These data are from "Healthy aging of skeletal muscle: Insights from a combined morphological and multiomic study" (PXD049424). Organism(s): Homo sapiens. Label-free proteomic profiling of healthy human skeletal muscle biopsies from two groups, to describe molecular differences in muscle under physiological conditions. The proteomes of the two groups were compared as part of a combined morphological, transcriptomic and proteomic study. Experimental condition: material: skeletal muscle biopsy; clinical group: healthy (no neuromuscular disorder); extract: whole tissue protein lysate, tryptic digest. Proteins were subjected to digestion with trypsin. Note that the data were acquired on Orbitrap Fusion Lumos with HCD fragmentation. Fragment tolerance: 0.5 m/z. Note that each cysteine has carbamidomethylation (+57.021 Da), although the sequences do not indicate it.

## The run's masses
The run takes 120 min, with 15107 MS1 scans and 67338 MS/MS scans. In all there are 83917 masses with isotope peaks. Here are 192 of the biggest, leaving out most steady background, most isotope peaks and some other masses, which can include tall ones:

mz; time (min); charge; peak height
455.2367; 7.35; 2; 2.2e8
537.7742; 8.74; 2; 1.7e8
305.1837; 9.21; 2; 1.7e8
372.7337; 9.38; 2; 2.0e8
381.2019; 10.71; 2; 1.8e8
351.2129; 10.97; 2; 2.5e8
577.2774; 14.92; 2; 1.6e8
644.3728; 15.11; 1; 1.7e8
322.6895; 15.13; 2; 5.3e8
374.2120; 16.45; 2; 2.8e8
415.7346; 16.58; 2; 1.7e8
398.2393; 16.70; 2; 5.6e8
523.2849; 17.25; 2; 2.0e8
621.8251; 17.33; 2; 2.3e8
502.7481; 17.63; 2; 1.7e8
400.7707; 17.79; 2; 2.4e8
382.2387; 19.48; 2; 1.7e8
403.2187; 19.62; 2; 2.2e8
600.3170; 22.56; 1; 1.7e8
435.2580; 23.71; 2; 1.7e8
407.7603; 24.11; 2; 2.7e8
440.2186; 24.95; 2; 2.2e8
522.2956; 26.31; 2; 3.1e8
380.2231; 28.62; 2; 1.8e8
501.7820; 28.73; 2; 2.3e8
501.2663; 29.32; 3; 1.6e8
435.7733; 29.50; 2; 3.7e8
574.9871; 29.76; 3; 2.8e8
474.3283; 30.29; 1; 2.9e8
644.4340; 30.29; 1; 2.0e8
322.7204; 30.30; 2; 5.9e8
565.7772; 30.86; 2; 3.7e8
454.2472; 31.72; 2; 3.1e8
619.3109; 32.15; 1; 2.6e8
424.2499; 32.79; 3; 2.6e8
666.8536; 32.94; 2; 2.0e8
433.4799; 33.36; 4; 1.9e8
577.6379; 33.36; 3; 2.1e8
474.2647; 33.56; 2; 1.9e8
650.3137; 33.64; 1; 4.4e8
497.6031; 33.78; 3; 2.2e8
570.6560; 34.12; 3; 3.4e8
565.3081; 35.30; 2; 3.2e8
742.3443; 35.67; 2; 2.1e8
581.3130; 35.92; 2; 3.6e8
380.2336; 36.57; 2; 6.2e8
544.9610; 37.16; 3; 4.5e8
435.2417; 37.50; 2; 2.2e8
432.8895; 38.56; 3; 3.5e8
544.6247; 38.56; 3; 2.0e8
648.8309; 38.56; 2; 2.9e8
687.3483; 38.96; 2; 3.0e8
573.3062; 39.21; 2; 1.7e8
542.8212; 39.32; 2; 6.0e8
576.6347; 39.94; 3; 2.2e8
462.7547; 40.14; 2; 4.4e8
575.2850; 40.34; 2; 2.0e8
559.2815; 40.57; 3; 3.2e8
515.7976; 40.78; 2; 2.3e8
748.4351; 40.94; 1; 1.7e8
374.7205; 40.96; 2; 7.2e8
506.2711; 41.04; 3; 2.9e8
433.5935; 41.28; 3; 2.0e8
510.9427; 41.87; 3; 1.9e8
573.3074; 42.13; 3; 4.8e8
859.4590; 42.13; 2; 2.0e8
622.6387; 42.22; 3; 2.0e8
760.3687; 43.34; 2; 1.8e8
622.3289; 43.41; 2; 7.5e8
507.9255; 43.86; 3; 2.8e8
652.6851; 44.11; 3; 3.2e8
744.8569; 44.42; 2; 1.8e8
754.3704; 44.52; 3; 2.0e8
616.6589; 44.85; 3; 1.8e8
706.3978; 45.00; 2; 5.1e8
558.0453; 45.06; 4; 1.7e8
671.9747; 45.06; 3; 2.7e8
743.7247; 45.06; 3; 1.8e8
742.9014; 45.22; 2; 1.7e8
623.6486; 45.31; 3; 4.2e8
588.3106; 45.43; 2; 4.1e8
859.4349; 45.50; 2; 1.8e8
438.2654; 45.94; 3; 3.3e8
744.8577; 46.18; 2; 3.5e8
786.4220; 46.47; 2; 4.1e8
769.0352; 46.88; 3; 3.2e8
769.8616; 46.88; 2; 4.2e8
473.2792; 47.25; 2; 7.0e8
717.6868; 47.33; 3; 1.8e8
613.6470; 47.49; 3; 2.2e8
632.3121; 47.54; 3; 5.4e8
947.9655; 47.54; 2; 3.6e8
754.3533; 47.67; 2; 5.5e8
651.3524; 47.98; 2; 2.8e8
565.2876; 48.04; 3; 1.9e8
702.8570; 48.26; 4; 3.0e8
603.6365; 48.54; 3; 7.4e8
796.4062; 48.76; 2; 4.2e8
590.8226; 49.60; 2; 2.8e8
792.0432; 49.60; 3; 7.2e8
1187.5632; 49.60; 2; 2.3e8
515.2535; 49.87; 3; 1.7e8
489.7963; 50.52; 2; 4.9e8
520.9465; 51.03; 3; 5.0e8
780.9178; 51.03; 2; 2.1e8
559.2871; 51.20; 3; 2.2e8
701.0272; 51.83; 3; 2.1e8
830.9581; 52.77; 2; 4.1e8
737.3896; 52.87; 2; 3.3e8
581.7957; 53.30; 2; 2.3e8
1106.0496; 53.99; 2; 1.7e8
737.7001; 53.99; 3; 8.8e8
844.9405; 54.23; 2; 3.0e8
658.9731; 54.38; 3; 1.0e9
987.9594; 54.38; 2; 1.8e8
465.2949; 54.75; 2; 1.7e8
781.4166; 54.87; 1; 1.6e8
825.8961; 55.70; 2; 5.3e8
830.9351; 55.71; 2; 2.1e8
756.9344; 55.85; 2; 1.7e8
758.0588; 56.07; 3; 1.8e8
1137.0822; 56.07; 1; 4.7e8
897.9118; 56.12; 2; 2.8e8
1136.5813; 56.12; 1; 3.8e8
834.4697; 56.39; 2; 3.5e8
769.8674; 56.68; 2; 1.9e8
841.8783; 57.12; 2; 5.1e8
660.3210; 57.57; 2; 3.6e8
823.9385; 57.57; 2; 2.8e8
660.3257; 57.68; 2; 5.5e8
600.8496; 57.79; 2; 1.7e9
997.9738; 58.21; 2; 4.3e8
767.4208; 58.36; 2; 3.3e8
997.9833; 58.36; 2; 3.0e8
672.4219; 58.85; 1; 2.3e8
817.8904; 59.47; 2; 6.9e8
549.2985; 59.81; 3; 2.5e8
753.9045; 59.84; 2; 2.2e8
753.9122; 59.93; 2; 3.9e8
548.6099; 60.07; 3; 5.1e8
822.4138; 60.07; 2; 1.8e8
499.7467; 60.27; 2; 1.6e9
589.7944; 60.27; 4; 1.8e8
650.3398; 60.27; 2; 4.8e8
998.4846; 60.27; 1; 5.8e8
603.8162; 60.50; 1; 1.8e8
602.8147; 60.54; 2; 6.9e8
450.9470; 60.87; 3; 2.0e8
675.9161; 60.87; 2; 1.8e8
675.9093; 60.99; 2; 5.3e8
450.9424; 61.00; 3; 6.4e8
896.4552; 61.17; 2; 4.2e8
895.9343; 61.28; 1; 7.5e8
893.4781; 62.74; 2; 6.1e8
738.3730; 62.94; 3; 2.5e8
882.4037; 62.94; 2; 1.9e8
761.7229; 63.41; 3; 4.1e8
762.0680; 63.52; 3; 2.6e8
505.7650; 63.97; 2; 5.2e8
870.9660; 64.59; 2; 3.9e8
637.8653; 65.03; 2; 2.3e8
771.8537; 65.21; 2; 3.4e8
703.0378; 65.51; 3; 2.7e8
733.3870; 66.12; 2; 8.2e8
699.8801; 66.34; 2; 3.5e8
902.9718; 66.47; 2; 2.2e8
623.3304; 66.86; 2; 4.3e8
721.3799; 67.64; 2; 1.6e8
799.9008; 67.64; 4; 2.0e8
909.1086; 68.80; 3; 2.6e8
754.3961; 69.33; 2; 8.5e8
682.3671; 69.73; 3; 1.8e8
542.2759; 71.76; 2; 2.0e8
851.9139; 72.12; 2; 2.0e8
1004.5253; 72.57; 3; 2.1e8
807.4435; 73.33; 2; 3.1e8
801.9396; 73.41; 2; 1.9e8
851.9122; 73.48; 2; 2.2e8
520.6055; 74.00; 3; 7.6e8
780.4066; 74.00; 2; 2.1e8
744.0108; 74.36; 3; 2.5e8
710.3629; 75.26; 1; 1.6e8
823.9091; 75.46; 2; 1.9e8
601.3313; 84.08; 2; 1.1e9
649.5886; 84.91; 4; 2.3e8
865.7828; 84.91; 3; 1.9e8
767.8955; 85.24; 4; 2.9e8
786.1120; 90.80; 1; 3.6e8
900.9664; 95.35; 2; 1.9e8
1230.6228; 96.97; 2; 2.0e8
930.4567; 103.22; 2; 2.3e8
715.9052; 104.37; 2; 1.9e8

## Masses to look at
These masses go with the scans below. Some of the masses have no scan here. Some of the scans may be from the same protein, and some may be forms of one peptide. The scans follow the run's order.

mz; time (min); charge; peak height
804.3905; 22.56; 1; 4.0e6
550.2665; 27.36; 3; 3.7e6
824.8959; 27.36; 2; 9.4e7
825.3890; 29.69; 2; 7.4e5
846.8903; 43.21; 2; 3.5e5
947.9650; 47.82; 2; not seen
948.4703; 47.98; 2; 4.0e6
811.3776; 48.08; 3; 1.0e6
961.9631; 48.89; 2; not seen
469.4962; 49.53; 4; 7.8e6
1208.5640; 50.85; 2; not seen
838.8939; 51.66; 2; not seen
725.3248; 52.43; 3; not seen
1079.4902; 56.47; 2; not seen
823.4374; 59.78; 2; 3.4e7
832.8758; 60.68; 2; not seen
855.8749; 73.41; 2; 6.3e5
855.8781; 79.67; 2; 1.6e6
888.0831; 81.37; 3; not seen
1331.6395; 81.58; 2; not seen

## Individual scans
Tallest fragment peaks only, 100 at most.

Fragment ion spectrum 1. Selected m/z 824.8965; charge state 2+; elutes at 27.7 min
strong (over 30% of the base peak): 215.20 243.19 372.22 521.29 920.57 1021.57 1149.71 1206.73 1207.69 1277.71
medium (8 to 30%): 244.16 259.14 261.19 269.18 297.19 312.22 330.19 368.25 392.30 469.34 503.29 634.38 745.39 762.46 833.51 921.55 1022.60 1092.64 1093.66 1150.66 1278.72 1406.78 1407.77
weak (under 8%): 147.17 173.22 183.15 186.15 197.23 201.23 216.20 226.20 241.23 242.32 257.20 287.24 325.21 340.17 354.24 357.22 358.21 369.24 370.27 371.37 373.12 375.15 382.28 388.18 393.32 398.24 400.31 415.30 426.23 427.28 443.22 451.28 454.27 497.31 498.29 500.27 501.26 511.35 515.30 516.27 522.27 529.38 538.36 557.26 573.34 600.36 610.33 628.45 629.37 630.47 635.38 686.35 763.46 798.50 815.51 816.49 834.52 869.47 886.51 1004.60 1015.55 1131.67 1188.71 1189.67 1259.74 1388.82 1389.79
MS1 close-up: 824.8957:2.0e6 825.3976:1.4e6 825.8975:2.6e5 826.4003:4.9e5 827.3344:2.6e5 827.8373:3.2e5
Rank 1: LEEAGGATSAQIEMNK (prob. 0.99)
Source protein: Myosin-1 (MYH1, P12882) (or a close relative)
Interpreted peaks:
- 147.17: y1
- 215.20: a2
- 243.19: b2
- 261.19: y2
- 354.24: b3-H2O
- 372.22: b3
- 373.12: b3 M+1
- 392.30: y3
- 393.32: y3 M+1
- 415.30: a4
- 443.22: b4
- 500.27: b5
- 503.29: y4-H2O
- 511.35: y9++
- 521.29: y4
- 522.27: y4 M+1
- 529.38: a6
- 557.26: b6
- 600.36: a7
- 610.33: b7-H2O
- 628.45: b7
- 634.38: y5
- 635.38: y5 M+1
- 745.39: y6-NH3
- 762.46: y6
- 763.46: y6 M+1
- 798.50: b9-H2O
- 815.51: y7-H2O
- 833.51: y7
- 834.52: y7 M+1
- 869.47: b10-H2O
- 920.57: y8
- 921.55: y8 M+1
- 1004.60: y9-NH3
- 1015.55: b11
- 1021.57: y9
- 1022.60: y9 M+1
- 1092.64: y10
- 1093.66: y10 M+1
- 1131.67: y11-H2O
- 1149.71: y11
- 1150.66: y11 M+1
- 1188.71: y12-H2O
- 1189.67: y12-NH3
- 1206.73: y12
- 1207.69: y12 M+1
- 1259.74: y13-H2O
- 1277.71: y13
- 1278.72: y13 M+1
- 1406.78: y14
- 1407.77: y14 M+1

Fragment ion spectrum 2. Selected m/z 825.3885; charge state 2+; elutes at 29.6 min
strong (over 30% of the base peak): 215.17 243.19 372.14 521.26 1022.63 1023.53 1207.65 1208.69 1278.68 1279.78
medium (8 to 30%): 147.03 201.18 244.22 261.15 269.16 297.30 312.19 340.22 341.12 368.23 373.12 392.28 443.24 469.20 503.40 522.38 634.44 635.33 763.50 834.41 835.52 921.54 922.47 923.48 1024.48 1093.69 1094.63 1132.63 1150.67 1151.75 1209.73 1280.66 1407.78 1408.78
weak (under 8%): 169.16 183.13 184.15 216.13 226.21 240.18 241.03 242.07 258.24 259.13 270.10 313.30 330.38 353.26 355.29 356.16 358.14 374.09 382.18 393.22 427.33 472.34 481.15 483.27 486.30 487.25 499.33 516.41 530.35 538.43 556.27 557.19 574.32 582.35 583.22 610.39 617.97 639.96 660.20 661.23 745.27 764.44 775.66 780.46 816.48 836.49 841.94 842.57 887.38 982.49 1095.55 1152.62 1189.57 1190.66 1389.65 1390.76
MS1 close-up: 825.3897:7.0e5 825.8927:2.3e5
Compared with scan 1, the neutral mass is about 0.98 Da heavier. Shared peaks include that scan's b3, b4, b6, y1, y2, y3, y4 and y5.
Rank 1: LEEAGGATSAQ[Deamidated]IEMNK (prob. 0.95)
Source protein: Myosin-1 (MYH1, P12882) (or a close relative)
Interpreted peaks:
- 147.03: y1
- 215.17: a2
- 243.19: b2
- 261.15: y2
- 372.14: b3
- 373.12: b3 M+1
- 392.28: y3
- 393.22: y3 M+1
- 443.24: b4
- 472.34: a5
- 521.26: y4
- 522.38: y4 M+1
- 557.19: b6
- 610.39: b7-H2O
- 634.44: y5
- 635.33: y5 M+1
- 639.96: y13++
- 763.50: y6
- 764.44: y6 M+1
- 834.41: y7
- 835.52: y7 M+1
- 887.38: b10
- 921.54: y8
- 922.47: y8 M+1
- 1022.63: y9
- 1023.53: y9 M+1
- 1093.69: y10
- 1132.63: y11-H2O
- 1150.67: y11
- 1189.57: y12-H2O
- 1190.66: y12-NH3
- 1207.65: y12
- 1278.68: y13
- 1279.78: y13 M+1
- 1407.78: y14
- 1408.78: y14 M+1

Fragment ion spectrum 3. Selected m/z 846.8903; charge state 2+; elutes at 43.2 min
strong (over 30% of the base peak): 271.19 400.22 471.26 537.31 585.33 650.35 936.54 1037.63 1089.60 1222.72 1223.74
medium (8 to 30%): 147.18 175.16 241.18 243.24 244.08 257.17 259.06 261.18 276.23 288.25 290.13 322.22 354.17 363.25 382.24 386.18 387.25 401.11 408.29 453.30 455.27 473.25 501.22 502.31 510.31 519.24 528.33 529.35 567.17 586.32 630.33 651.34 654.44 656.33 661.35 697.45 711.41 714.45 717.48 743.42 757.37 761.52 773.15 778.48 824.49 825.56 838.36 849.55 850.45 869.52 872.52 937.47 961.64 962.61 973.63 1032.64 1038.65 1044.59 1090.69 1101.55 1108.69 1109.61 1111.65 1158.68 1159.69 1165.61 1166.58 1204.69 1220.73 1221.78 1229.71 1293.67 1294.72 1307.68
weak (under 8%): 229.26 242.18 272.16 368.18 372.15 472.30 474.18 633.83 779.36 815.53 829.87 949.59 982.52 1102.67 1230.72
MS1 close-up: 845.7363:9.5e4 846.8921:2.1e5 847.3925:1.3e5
Rank 1: [Formyl]-LEEAGGATSAQIEM[Oxidation]NK (prob. 0.85)
Source protein: Myosin-1 (MYH1, P12882) (or a close relative)
Interpreted peaks:
- 147.18: y1
- 243.24: a2 or y2-H2O
- 261.18: y2
- 271.19: b2
- 372.15: a3
- 382.24: b3-H2O
- 400.22: b3
- 401.11: b3 M+1
- 408.29: y3
- 453.30: b4-H2O
- 471.26: b4
- 472.30: b4 M+1
- 510.31: b5-H2O
- 528.33: b5
- 529.35: b5 M+1
- 537.31: y4
- 585.33: b6
- 586.32: b6 M+1
- 650.35: y5
- 651.34: y5 M+1
- 656.33: b7
- 757.37: b8
- 778.48: y6
- 779.36: y6 M+1
- 849.55: y7
- 850.45: y7 M+1
- 936.54: y8
- 937.47: y8 M+1
- 1037.63: y9
- 1038.65: y9 M+1
- 1108.69: y10
- 1109.61: y10 M+1
- 1165.61: y11
- 1166.58: y11 M+1
- 1222.72: y12
- 1223.74: y12 M+1
- 1293.67: y13
- 1294.72: y13 M+1

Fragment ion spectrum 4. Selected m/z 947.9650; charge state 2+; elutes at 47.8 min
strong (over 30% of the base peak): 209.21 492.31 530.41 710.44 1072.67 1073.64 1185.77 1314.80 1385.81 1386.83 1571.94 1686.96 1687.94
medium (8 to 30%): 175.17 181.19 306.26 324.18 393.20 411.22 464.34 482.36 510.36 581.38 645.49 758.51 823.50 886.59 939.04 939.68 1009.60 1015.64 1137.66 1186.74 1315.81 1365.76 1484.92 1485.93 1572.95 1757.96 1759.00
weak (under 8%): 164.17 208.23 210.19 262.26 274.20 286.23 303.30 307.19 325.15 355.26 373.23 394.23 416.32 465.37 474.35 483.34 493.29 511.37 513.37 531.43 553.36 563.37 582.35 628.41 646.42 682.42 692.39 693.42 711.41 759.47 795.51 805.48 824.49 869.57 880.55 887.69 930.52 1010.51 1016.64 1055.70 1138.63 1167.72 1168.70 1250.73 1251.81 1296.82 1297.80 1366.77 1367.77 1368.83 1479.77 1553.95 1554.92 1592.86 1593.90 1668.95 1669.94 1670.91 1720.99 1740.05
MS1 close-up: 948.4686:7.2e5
Rank 1: HADSVAELGEQIDNLQR (prob. 0.99)
Source protein: Myosin-1 (MYH1, P12882) (or a close relative)
Interpreted peaks:
- 175.17: y1
- 181.19: a2
- 209.21: b2
- 286.23: y2-NH3
- 303.30: y2
- 306.26: b3-H2O
- 324.18: b3
- 393.20: b4-H2O
- 411.22: b4
- 416.32: y3
- 482.36: a5
- 492.31: b5-H2O
- 510.36: b5
- 511.37: b5 M+1
- 513.37: y4-NH3
- 530.41: y4
- 531.43: y4 M+1
- 553.36: a6
- 563.37: b6-H2O
- 581.38: b6
- 582.35: b6 M+1
- 628.41: y5-NH3
- 645.49: y5
- 646.42: y5 M+1
- 682.42: a7
- 692.39: b7-H2O
- 710.44: b7
- 711.41: b7 M+1
- 758.51: y6
- 759.47: y6 M+1
- 795.51: a8
- 805.48: b8-H2O
- 823.50: b8
- 824.49: b8 M+1
- 869.57: y7-NH3
- 880.55: b9
- 886.59: y7
- 887.69: y7 M+1
- 939.04: precursor-H2O++
- 1009.60: b10
- 1010.51: b10 M+1
- 1015.64: y8
- 1016.64: y8 M+1
- 1055.70: y9-NH3
- 1072.67: y9
- 1073.64: y9 M+1
- 1137.66: b11
- 1138.63: b11 M+1
- 1167.72: y10-H2O
- 1168.70: y10-NH3
- 1185.77: y10
- 1186.74: y10 M+1
- 1250.73: b12
- 1251.81: b12 M+1
- 1296.82: y11-H2O
- 1314.80: y11
- 1315.81: y11 M+1
- 1365.76: b13
- 1366.77: b13 M+1
- 1368.83: y12-NH3
- 1385.81: y12
- 1386.83: y12 M+1
- 1479.77: b14
- 1484.92: y13
- 1485.93: y13 M+1
- 1553.95: y14-H2O
- 1571.94: y14
- 1572.95: y14 M+1
- 1592.86: b15
- 1593.90: b15 M+1
- 1668.95: y15-H2O
- 1669.94: y15-NH3
- 1670.91: y15-NH3 M+1
- 1686.96: y15
- 1687.94: y15 M+1
- 1720.99: b16
- 1740.05: y16-H2O
- 1757.96: y16
- 1759.00: y16 M+1

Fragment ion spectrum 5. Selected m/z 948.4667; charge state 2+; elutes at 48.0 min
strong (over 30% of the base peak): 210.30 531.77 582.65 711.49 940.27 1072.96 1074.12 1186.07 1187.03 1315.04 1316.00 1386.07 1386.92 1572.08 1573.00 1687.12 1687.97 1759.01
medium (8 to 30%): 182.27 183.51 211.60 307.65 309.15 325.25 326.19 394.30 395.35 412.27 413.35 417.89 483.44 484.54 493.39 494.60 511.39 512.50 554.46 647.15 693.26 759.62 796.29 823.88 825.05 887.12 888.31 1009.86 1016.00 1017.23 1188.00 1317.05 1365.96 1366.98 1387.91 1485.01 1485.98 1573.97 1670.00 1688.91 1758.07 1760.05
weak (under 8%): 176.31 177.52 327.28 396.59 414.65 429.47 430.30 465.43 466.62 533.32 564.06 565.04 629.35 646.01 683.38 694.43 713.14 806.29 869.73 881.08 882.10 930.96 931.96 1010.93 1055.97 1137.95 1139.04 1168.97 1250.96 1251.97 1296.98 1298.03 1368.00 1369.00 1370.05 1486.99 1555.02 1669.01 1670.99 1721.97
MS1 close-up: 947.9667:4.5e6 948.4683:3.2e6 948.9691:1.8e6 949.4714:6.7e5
Rank 1: not identified

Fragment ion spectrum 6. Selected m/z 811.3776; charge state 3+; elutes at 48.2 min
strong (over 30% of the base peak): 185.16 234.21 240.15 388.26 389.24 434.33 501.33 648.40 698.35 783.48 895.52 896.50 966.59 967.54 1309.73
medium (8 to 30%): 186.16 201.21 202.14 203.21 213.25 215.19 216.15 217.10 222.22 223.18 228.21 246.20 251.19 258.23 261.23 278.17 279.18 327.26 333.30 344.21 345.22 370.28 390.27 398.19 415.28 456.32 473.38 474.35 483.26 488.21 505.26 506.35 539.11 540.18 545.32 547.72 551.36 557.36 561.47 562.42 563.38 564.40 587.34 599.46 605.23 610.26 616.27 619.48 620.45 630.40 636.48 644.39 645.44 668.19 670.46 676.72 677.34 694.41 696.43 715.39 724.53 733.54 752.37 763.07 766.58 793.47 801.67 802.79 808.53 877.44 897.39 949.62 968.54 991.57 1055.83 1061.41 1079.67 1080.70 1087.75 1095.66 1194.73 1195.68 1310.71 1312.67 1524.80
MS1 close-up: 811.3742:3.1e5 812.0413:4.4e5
Rank 1: EKSEMKM[Oxidation]EIDDLASNMETVSK selected as M+1 (prob. 0.95)
Source protein: Myosin-1 (MYH1, P12882)
Interpreted peaks:
- 234.21: y2
- 240.15: b2-H2O
- 258.23: b2
- 327.26: b3-H2O
- 333.30: y3
- 434.33: y4
- 456.32: b4-H2O
- 563.38: y5
- 564.40: y5 M+1
- 587.34: b5-H2O
- 619.48: b10++
- 694.41: y6
- 733.54: b6 or b12++
- 808.53: y7
- 895.52: y8
- 896.50: y8 M+1
- 966.59: y9
- 967.54: y9 M+1
- 991.57: b8-H2O
- 1079.67: y10
- 1080.70: y10 M+1
- 1087.75: y19++
- 1194.73: y11
- 1195.68: y11 M+1
- 1309.73: y12
- 1310.71: y12 M+1

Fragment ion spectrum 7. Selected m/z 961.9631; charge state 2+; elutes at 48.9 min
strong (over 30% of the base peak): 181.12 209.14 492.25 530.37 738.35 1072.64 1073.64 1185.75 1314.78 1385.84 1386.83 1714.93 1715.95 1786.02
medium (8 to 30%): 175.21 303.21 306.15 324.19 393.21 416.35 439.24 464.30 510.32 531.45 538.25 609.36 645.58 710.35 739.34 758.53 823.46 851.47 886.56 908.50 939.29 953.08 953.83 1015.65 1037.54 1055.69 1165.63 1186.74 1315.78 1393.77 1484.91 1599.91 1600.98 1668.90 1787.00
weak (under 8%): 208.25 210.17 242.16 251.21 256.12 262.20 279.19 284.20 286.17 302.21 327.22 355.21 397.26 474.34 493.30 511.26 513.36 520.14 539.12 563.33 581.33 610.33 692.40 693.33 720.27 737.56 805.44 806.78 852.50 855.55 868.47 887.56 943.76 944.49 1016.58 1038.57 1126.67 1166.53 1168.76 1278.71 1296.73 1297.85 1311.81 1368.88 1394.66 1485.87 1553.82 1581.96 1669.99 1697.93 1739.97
Against scan 4, the neutral mass is about 28.00 Da heavier. Recurring here: scan 4's y6, y7, y8, y9, y10, y11, y12 and y13. Moved by the same mass: that scan's b4 to 439.24, b5 to 538.25, b6 to 609.36, b7 to 738.35, b8 to 851.47.
Rank 1: HADS[Formyl]VAELGEQIDNLQR (prob. 0.90)
Source protein: Myosin-1 (MYH1, P12882) (or a close relative)
Interpreted peaks:
- 175.21: y1
- 181.12: a2
- 209.14: b2
- 286.17: y2-NH3
- 303.21: y2
- 306.15: b3-H2O
- 324.19: b3
- 416.35: y3
- 439.24: b4
- 510.32: a5
- 513.36: y4-NH3
- 530.37: y4
- 531.45: y4 M+1
- 538.25: b5
- 539.12: b5 M+1
- 581.33: a6
- 609.36: b6
- 610.33: b6 M+1
- 645.58: y5
- 710.35: a7
- 720.27: b7-H2O
- 738.35: b7
- 739.34: b7 M+1
- 758.53: y6
- 823.46: a8
- 851.47: b8
- 852.50: b8 M+1
- 868.47: y7-H2O
- 886.56: y7
- 887.56: y7 M+1
- 908.50: b9
- 953.08: precursor-H2O++
- 953.83: precursor-NH3++
- 1015.65: y8
- 1016.58: y8 M+1
- 1037.54: b10
- 1038.57: b10 M+1
- 1055.69: y9-NH3
- 1072.64: y9
- 1073.64: y9 M+1
- 1165.63: b11
- 1166.53: b11 M+1
- 1168.76: y10-NH3
- 1185.75: y10
- 1186.74: y10 M+1
- 1278.71: b12
- 1296.73: y11-H2O
- 1314.78: y11
- 1315.78: y11 M+1
- 1385.84: y12
- 1386.83: y12 M+1
- 1393.77: b13
- 1394.66: b13 M+1
- 1484.91: y13
- 1485.87: y13 M+1
- 1581.96: y14-H2O
- 1599.91: y14
- 1600.98: y14 M+1
- 1697.93: y15-NH3
- 1714.93: y15
- 1715.95: y15 M+1
- 1786.02: y16
- 1787.00: y16 M+1

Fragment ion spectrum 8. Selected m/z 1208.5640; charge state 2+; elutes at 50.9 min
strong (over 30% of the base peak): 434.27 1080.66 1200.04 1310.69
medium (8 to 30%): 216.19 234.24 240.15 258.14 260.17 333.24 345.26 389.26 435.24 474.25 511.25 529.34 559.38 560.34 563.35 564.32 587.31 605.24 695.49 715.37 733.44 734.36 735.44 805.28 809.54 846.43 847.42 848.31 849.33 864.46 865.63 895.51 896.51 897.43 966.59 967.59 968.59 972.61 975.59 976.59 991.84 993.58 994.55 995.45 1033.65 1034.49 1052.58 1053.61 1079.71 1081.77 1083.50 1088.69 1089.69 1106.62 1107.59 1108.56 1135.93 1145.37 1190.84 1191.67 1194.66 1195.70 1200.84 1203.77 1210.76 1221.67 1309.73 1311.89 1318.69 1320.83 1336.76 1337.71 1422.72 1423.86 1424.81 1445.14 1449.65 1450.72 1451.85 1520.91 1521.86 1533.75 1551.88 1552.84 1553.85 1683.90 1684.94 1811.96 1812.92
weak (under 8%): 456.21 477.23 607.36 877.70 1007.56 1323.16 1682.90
Rank 1: EKSEMKMEIDDLASNMETVSK selected as M+1 (prob. 0.90) or EKSEMKMEIDDLASN[Deamidated]METVSK (prob. 0.05)
Source protein: Myosin-1 (MYH1, P12882)
Interpreted peaks (first sequence):
- 216.19: y2-H2O
- 234.24: y2
- 240.15: b2-H2O
- 258.14: b2
- 333.24: y3
- 345.26: b3
- 434.27: y4
- 456.21: b4-H2O
- 474.25: b4
- 563.35: y5
- 564.32: y5 M+1
- 587.31: b5-H2O
- 605.24: b5
- 715.37: b6-H2O
- 733.44: b6
- 734.36: b6 M+1
- 846.43: b7-H2O
- 847.42: b7-NH3
- 848.31: b7-NH3 M+1
- 864.46: b7
- 865.63: b7 M+1
- 895.51: y8
- 896.51: y8 M+1
- 966.59: y9
- 967.59: y9 M+1
- 975.59: b8-H2O
- 976.59: b8-NH3
- 993.58: b8
- 994.55: b8 M+1
- 1079.71: y10 or y19++
- 1088.69: b9-H2O
- 1089.69: b9-H2O M+1
- 1106.62: b9
- 1194.66: y11
- 1195.70: y11 M+1
- 1200.04: precursor-NH3++
- 1221.67: b10
- 1309.73: y12
- 1318.69: b11-H2O
- 1336.76: b11
- 1422.72: y13
- 1449.65: b12
- 1520.91: b13
- 1521.86: b13 M+1
- 1533.75: y14-H2O
- 1551.88: y14
- 1682.90: y15

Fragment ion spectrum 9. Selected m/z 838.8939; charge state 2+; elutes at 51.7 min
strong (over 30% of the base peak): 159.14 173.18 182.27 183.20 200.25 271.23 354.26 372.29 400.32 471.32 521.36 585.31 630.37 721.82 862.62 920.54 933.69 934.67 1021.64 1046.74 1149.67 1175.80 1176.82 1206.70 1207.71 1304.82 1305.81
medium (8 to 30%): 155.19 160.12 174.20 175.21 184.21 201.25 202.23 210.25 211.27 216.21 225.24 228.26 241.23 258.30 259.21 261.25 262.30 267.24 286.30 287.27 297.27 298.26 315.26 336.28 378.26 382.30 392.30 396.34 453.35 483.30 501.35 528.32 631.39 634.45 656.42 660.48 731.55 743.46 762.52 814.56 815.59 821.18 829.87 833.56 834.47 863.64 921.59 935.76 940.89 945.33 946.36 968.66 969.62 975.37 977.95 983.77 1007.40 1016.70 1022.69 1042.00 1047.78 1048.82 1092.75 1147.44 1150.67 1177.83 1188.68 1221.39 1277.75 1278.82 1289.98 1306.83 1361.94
Relative to scan 3, this peptide measures about 15.99 Da lighter. The peaks in common include scan 3's b2, b3, b4, b5, b6, b7 and y2. Moved by the same mass: scan 3's y3 to 392.30, y4 to 521.36, y5 to 634.45, y6 to 762.52, y7 to 833.56.
Rank 1: [Formyl]-LEEAGGATSAQIEMNK (prob. 0.85)
Source protein: Myosin-1 (MYH1, P12882) (or a close relative)
Interpreted peaks:
- 261.25: y2
- 271.23: b2
- 372.29: a3
- 382.30: b3-H2O
- 392.30: y3
- 400.32: b3
- 453.35: b4-H2O
- 471.32: b4
- 521.36: y4
- 528.32: b5
- 585.31: b6
- 634.45: y5
- 656.42: b7
- 762.52: y6
- 829.87: precursor-H2O++
- 833.56: y7
- 834.47: y7 M+1
- 920.54: y8
- 921.59: y8 M+1
- 1021.64: y9
- 1022.69: y9 M+1
- 1092.75: y10
- 1149.67: y11
- 1150.67: y11 M+1
- 1188.68: y12-H2O
- 1206.70: y12
- 1207.71: y12 M+1
- 1277.75: y13
- 1278.82: y13 M+1

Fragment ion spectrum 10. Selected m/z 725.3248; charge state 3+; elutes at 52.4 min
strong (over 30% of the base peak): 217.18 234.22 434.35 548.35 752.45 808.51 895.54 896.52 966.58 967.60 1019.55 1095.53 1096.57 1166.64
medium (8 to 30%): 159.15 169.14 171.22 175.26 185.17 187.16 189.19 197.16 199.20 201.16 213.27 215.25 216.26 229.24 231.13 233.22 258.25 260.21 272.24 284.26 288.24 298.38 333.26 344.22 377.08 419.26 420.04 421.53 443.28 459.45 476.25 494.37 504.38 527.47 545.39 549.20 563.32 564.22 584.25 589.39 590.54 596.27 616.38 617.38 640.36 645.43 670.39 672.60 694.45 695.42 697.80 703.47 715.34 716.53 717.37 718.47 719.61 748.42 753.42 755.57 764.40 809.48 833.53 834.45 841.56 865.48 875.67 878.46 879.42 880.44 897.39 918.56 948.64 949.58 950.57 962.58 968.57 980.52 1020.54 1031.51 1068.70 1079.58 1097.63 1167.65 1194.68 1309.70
Rank 1: SEMKM[Oxidation]EIDDLASNMETVSK (prob. 0.95) or SEM[Oxidation]KMEIDDLASNMETVSK (prob. 0.05)
Source protein: Myosin-1 (MYH1, P12882)
Interpreted peaks (first sequence):
- 189.19: a2
- 199.20: b2-H2O
- 216.26: y2-H2O
- 217.18: b2
- 234.22: y2
- 333.26: y3
- 434.35: y4
- 476.25: b4
- 545.39: y5-H2O
- 548.35: b9++
- 563.32: y5
- 564.22: y5 M+1
- 640.36: b11++
- 694.45: y6
- 695.42: y6 M+1
- 752.45: b6
- 753.42: b6 M+1
- 808.51: y7
- 865.48: b7
- 878.46: y8-NH3
- 895.54: y8
- 896.52: y8 M+1
- 966.58: y9
- 967.60: y9 M+1
- 980.52: b8
- 1079.58: y10
- 1095.53: b9
- 1096.57: b9 M+1
- 1194.68: y11
- 1309.70: y12

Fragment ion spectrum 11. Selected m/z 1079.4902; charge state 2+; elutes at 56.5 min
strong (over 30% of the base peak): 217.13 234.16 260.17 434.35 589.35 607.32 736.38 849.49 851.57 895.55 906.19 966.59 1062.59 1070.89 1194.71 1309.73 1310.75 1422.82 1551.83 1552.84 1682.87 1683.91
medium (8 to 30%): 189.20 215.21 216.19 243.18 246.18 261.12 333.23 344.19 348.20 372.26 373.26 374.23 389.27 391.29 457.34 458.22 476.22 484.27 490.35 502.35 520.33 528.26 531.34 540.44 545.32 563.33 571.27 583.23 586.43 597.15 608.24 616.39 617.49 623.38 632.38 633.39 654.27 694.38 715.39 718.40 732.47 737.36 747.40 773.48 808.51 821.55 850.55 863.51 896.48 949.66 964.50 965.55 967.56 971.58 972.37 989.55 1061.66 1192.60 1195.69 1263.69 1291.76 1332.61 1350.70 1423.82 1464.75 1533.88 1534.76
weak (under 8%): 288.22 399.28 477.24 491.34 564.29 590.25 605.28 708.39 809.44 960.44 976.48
Relative to scan 10, this peptide measures about 15.99 Da lighter. The peaks in common include scan 10's y4, y5, y6, y7, y8, y9, y11 and y12. Moved by the same mass, divided by the ion's charge: that scan's b6 to 736.38, b7 to 849.49, b8 to 964.50, b11++ to 632.38.
Rank 1: SEMKMEIDDLASNMETVSK (prob. 0.99)
Source protein: Myosin-1 (MYH1, P12882)
Interpreted peaks:
- 189.20: a2
- 217.13: b2
- 234.16: y2
- 333.23: y3
- 348.20: b3
- 434.35: y4
- 476.22: b4
- 477.24: b4 M+1
- 540.44: y10++ or b9++
- 563.33: y5
- 564.29: y5 M+1
- 589.35: b5-H2O
- 607.32: b5
- 608.24: b5 M+1
- 632.38: b11++
- 694.38: y6
- 708.39: a6
- 718.40: b6-H2O
- 736.38: b6
- 737.36: b6 M+1
- 808.51: y7
- 809.44: y7 M+1
- 821.55: a7
- 849.49: b7
- 850.55: b7 M+1
- 895.55: y8
- 896.48: y8 M+1
- 906.19: y16++
- 964.50: b8
- 965.55: b8 M+1
- 966.59: y9
- 967.56: y9 M+1
- 971.58: y17++
- 1062.59: y10-NH3 or b9-NH3
- 1070.89: precursor-H2O++
- 1192.60: b10
- 1194.71: y11
- 1195.69: y11 M+1
- 1263.69: b11
- 1309.73: y12
- 1310.75: y12 M+1
- 1332.61: b12-H2O
- 1350.70: b12
- 1422.82: y13
- 1423.82: y13 M+1
- 1464.75: b13
- 1551.83: y14
- 1552.84: y14 M+1
- 1682.87: y15
- 1683.91: y15 M+1

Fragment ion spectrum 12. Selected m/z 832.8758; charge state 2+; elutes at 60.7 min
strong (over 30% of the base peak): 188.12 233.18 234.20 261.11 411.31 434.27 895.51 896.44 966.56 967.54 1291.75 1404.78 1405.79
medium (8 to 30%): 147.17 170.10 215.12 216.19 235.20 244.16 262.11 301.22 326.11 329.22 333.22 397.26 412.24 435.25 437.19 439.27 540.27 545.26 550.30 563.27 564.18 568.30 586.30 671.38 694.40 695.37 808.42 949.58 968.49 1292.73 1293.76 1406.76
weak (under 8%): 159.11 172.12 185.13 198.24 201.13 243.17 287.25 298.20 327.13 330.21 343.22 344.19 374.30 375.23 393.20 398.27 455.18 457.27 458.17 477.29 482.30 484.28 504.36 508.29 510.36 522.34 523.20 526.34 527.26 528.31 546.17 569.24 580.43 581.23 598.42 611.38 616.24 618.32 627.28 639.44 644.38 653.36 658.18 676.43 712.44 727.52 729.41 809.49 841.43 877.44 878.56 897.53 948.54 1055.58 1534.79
Rank 1: MEID[Dehydrated]DLASNMETVSK (prob. 0.45) or MEIDD[Dehydrated]LASNMETVSK (prob. 0.45)
Source protein: Myosin-1 (MYH1, P12882)
Interpreted peaks (first sequence):
- 147.17: y1
- 233.18: a2
- 234.20: y2
- 243.17: b2-H2O
- 244.16: b2-NH3
- 261.11: b2
- 333.22: y3
- 374.30: b3
- 434.27: y4
- 435.25: y4 M+1
- 439.27: y8-H2O++
- 540.27: y10++
- 545.26: y5-H2O
- 546.17: y5-H2O M+1
- 563.27: y5
- 564.18: y5 M+1
- 568.30: b5-H2O
- 586.30: b5
- 671.38: a6
- 676.43: y6-H2O
- 694.40: y6
- 695.37: y6 M+1
- 808.42: y7
- 809.49: y7 M+1
- 877.44: y8-H2O
- 895.51: y8
- 896.44: y8 M+1
- 948.54: y9-H2O
- 966.56: y9
- 967.54: y9 M+1
- 1291.75: y12
- 1292.73: y12 M+1
- 1404.78: y13

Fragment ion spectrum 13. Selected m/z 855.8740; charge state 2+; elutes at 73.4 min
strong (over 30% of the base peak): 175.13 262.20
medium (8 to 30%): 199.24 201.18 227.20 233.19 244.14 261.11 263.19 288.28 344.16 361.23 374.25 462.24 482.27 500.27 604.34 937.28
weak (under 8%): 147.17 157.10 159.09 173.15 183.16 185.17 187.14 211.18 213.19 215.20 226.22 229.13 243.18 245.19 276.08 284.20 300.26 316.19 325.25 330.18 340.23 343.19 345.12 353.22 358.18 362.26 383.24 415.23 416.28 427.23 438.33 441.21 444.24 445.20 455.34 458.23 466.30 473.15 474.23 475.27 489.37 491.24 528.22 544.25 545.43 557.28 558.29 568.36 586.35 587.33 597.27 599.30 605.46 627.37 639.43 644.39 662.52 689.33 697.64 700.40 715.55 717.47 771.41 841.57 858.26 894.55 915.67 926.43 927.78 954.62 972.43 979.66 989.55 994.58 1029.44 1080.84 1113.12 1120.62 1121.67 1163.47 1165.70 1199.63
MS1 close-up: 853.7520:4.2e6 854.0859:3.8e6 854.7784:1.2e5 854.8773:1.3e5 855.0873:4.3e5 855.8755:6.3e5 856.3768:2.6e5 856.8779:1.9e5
Rank 1: MEIDDLASNMETVSK[Formyl] (prob. 0.90)
Source protein: Myosin-1 (MYH1, P12882)
Interpreted peaks:
- 157.10: y1-H2O
- 175.13: y1
- 233.19: a2
- 243.18: b2-H2O
- 244.14: y2-H2O
- 261.11: b2
- 262.20: y2
- 343.19: y3-H2O
- 344.16: y3-NH3
- 361.23: y3
- 374.25: b3
- 444.24: y4-H2O
- 445.20: y4-NH3
- 462.24: y4
- 604.34: b5
- 605.46: b5 M+1
- 689.33: a6
- 972.43: b9-NH3
- 989.55: b9
- 1120.62: b10
- 1121.67: b10 M+1

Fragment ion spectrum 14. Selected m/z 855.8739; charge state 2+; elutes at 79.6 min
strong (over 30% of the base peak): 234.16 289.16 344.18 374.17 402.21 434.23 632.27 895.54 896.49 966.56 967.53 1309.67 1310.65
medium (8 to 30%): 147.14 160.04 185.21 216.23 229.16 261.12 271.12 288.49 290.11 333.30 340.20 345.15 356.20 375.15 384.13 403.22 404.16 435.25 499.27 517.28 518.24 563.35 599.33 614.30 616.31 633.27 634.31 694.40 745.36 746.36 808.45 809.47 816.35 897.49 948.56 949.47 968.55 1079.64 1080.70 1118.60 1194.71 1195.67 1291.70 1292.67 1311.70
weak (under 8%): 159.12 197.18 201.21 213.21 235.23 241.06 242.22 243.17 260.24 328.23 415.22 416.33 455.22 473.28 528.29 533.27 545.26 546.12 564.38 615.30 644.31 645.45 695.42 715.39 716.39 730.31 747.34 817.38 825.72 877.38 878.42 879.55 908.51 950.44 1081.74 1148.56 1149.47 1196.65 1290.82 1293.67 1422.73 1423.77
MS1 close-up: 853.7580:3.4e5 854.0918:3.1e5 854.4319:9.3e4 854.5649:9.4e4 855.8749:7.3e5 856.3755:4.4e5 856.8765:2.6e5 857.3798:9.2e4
Compared with scan 11, this peptide measures about 447.23 Da lighter. The peaks in common include that scan's y5, y6, y7, y8, y9, y11, y12 and y13. Shifted by that mass: scan 11's b5 to 160.04 (b1 here), b6 to 289.16 (b2 here), b7 to 402.21 (b3 here), b8 to 517.28 (b4 here), b10 to 745.36 (b6 here).
Rank 1: [Formyl]-MEIDDLASNMETVSK (prob. 0.80)
Source protein: Myosin-1 (MYH1, P12882), if the peptide is right
Interpreted peaks:
- 147.14: y1
- 160.04: b1
- 216.23: y2-H2O
- 234.16: y2
- 261.12: a2
- 271.12: b2-H2O
- 289.16: b2
- 333.30: y3
- 374.17: a3
- 402.21: b3
- 403.22: b3 M+1
- 434.23: y4
- 435.25: y4 M+1
- 499.27: b4-H2O
- 517.28: b4
- 518.24: b4 M+1
- 563.35: y5
- 564.38: y5 M+1
- 614.30: b5-H2O
- 632.27: b5
- 633.27: b5 M+1
- 694.40: y6
- 695.42: y6 M+1
- 745.36: b6
- 808.45: y7
- 809.47: y7 M+1
- 816.35: b7
- 877.38: y8-H2O
- 878.42: y8-NH3
- 895.54: y8
- 896.49: y8 M+1
- 948.56: y9-H2O
- 966.56: y9
- 967.53: y9 M+1
- 1079.64: y10
- 1080.70: y10 M+1
- 1148.56: b10
- 1194.71: y11
- 1195.67: y11 M+1
- 1291.70: y12-H2O
- 1309.67: y12
- 1422.73: y13
- 1423.77: y13 M+1

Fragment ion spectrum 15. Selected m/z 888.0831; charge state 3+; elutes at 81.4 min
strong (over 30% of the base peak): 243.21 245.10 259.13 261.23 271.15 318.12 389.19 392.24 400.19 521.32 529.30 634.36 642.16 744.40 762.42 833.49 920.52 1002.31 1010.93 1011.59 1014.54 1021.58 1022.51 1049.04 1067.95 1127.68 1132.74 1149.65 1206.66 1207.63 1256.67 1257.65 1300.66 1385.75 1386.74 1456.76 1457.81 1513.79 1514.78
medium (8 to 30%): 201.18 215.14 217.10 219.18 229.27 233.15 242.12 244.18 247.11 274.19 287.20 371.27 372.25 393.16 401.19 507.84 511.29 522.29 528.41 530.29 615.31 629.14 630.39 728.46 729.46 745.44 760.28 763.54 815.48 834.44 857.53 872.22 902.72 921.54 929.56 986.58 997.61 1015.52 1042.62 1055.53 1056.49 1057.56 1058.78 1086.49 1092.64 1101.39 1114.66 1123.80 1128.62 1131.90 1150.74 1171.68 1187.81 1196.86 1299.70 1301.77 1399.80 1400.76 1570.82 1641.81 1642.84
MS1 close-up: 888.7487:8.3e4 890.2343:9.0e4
Compared with scan 9, this peptide measures about 985.45 Da heavier. Shared peaks include scan 9's y5, y6, y7, y8, y9, y10, y11 and y12. Moved by the same mass: scan 9's b2 to 1256.67 (b10 here), b3 to 1385.75 (b11 here), b4 to 1456.76 (b12 here), b5 to 1513.79 (b13 here), b6 to 1570.82 (b14 here).
Rank 1: [Formyl]-ELEEISERLEEAGGATSAQIEMNK (prob. 0.90)
Source protein: Myosin-1 (MYH1, P12882) (or a close relative)
Interpreted peaks:
- 243.21: a2 or y2-H2O
- 261.23: y2
- 271.15: b2
- 372.25: a3
- 392.24: y3
- 400.19: b3
- 401.19: b3 M+1
- 507.84: b8++
- 511.29: b4-H2O or y9++
- 521.32: y4
- 522.29: y4 M+1
- 529.30: b4
- 530.29: b4 M+1
- 629.14: b10++
- 634.36: y5
- 762.42: y6
- 763.54: y6 M+1
- 815.48: y7-H2O
- 833.49: y7
- 834.44: y7 M+1
- 872.22: b16++
- 920.52: y8
- 921.54: y8 M+1
- 986.58: a8
- 997.61: b8-NH3
- 1010.93: y19++
- 1014.54: b8
- 1015.52: b8 M+1
- 1021.58: y9
- 1022.51: y9 M+1
- 1058.78: y20-H2O++
- 1067.95: y20++
- 1092.64: y10
- 1127.68: b9
- 1128.62: b9 M+1
- 1149.65: y11
- 1150.74: y11 M+1
- 1187.81: y22-H2O++
- 1196.86: y22++
- 1206.66: y12
- 1207.63: y12 M+1
- 1256.67: b10
- 1257.65: b10 M+1
- 1385.75: b11
- 1386.74: b11 M+1
- 1456.76: b12
- 1457.81: b12 M+1
- 1513.79: b13
- 1514.78: b13 M+1
- 1570.82: b14
- 1641.81: b15
- 1642.84: b15 M+1

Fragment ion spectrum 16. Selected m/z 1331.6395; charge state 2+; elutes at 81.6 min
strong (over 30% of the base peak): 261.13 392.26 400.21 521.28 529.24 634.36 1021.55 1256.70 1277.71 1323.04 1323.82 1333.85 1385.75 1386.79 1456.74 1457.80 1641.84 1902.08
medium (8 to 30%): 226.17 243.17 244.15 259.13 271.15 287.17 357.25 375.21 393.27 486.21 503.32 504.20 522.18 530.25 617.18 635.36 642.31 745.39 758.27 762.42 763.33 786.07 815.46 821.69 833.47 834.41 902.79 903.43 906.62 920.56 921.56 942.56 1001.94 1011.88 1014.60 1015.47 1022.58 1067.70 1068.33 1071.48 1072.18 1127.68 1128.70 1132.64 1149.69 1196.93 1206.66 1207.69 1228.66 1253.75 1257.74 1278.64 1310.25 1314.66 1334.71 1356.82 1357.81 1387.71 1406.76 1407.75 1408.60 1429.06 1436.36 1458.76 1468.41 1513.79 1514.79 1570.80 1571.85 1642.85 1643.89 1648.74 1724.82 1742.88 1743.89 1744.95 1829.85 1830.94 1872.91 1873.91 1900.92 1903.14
Same neutral mass as scan 15, at another charge and at about the same time. Recurring here: scan 15's y5, y6, y7, y8, y9, y11, y12 and y20++.
Rank 1: [Formyl]-ELEEISERLEEAGGATSAQIEMNK (prob. 0.85)
Source protein: Myosin-1 (MYH1, P12882) (or a close relative)
Interpreted peaks:
- 243.17: a2 or y2-H2O
- 261.13: y2
- 271.15: b2
- 375.21: y3-NH3
- 392.26: y3
- 393.27: y3 M+1
- 400.21: b3
- 503.32: y4-H2O
- 521.28: y4
- 522.18: y4 M+1
- 529.24: b4
- 530.25: b4 M+1
- 634.36: y5
- 635.36: y5 M+1
- 642.31: b5
- 745.39: y6-NH3
- 762.42: y6
- 786.07: b14++
- 815.46: y7-H2O
- 833.47: y7
- 834.41: y7 M+1
- 903.43: y8-NH3
- 920.56: y8
- 921.56: y8 M+1
- 1014.60: b8
- 1015.47: b8 M+1
- 1021.55: y9
- 1022.58: y9 M+1
- 1067.70: y20++
- 1127.68: b9
- 1149.69: y11
- 1206.66: y12
- 1207.69: y12 M+1
- 1228.66: a10
- 1256.70: b10
- 1257.74: b10 M+1
- 1277.71: y13
- 1278.64: y13 M+1
- 1323.04: precursor-H2O++
- 1385.75: b11
- 1386.79: b11 M+1
- 1406.76: y14
- 1407.75: y14 M+1
- 1456.74: b12
- 1457.80: b12 M+1
- 1513.79: b13
- 1514.79: b13 M+1
- 1570.80: b14
- 1641.84: b15
- 1642.85: b15 M+1
- 1648.74: y16
- 1724.82: b16-H2O
- 1742.88: b16
- 1743.89: b16 M+1
- 1829.85: b17
- 1830.94: b17 M+1
- 1872.91: a18
- 1900.92: b18

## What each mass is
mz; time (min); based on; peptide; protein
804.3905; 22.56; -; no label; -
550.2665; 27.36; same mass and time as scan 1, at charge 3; LEEAGGATSAQIEMNK; MYH1 (or a close relative)
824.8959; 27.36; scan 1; LEEAGGATSAQIEMNK; MYH1 (or a close relative)
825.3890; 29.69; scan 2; LEEAGGATSAQ[Deamidated]IEMNK; MYH1 (or a close relative)
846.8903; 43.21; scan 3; [Formyl]-LEEAGGATSAQIEM[Oxidation]NK; MYH1 (or a close relative)
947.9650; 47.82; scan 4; HADSVAELGEQIDNLQR; MYH1 (or a close relative)
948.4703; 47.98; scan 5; no label; -
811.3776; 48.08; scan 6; EKSEMKM[Oxidation]EIDDLASNMETVSK selected as M+1; MYH1
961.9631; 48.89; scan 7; HADS[Formyl]VAELGEQIDNLQR; MYH1 (or a close relative)
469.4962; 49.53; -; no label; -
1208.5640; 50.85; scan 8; EKSEMKMEIDDLASNMETVSK selected as M+1; MYH1
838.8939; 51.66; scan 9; [Formyl]-LEEAGGATSAQIEMNK; MYH1 (or a close relative)
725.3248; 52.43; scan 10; SEMKM[Oxidation]EIDDLASNMETVSK (site uncertain); MYH1
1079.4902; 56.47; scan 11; SEMKMEIDDLASNMETVSK; MYH1
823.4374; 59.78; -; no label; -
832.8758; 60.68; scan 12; MEID[Dehydrated]DLASNMETVSK (site uncertain); MYH1
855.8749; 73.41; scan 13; MEIDDLASNMETVSK[Formyl]; MYH1
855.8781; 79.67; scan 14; [Formyl]-MEIDDLASNMETVSK (uncertain); MYH1, if the peptide is right
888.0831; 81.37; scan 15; [Formyl]-ELEEISERLEEAGGATSAQIEMNK; MYH1 (or a close relative)
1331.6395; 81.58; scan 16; [Formyl]-ELEEISERLEEAGGATSAQIEMNK; MYH1 (or a close relative)

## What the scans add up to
- Scans 1, 2, 3, 4, 6, 7, 8, 9, 10, 11, 12, 13, 15 and 16: 6 peptides of Myosin-1 (MYH1, P12882). These scans cover residues 1146-1169, 1200-1216 and 1224-1244 of its 1939 residues. 3 of the peptides could also come from a close relative. Scan 14 may belong here too.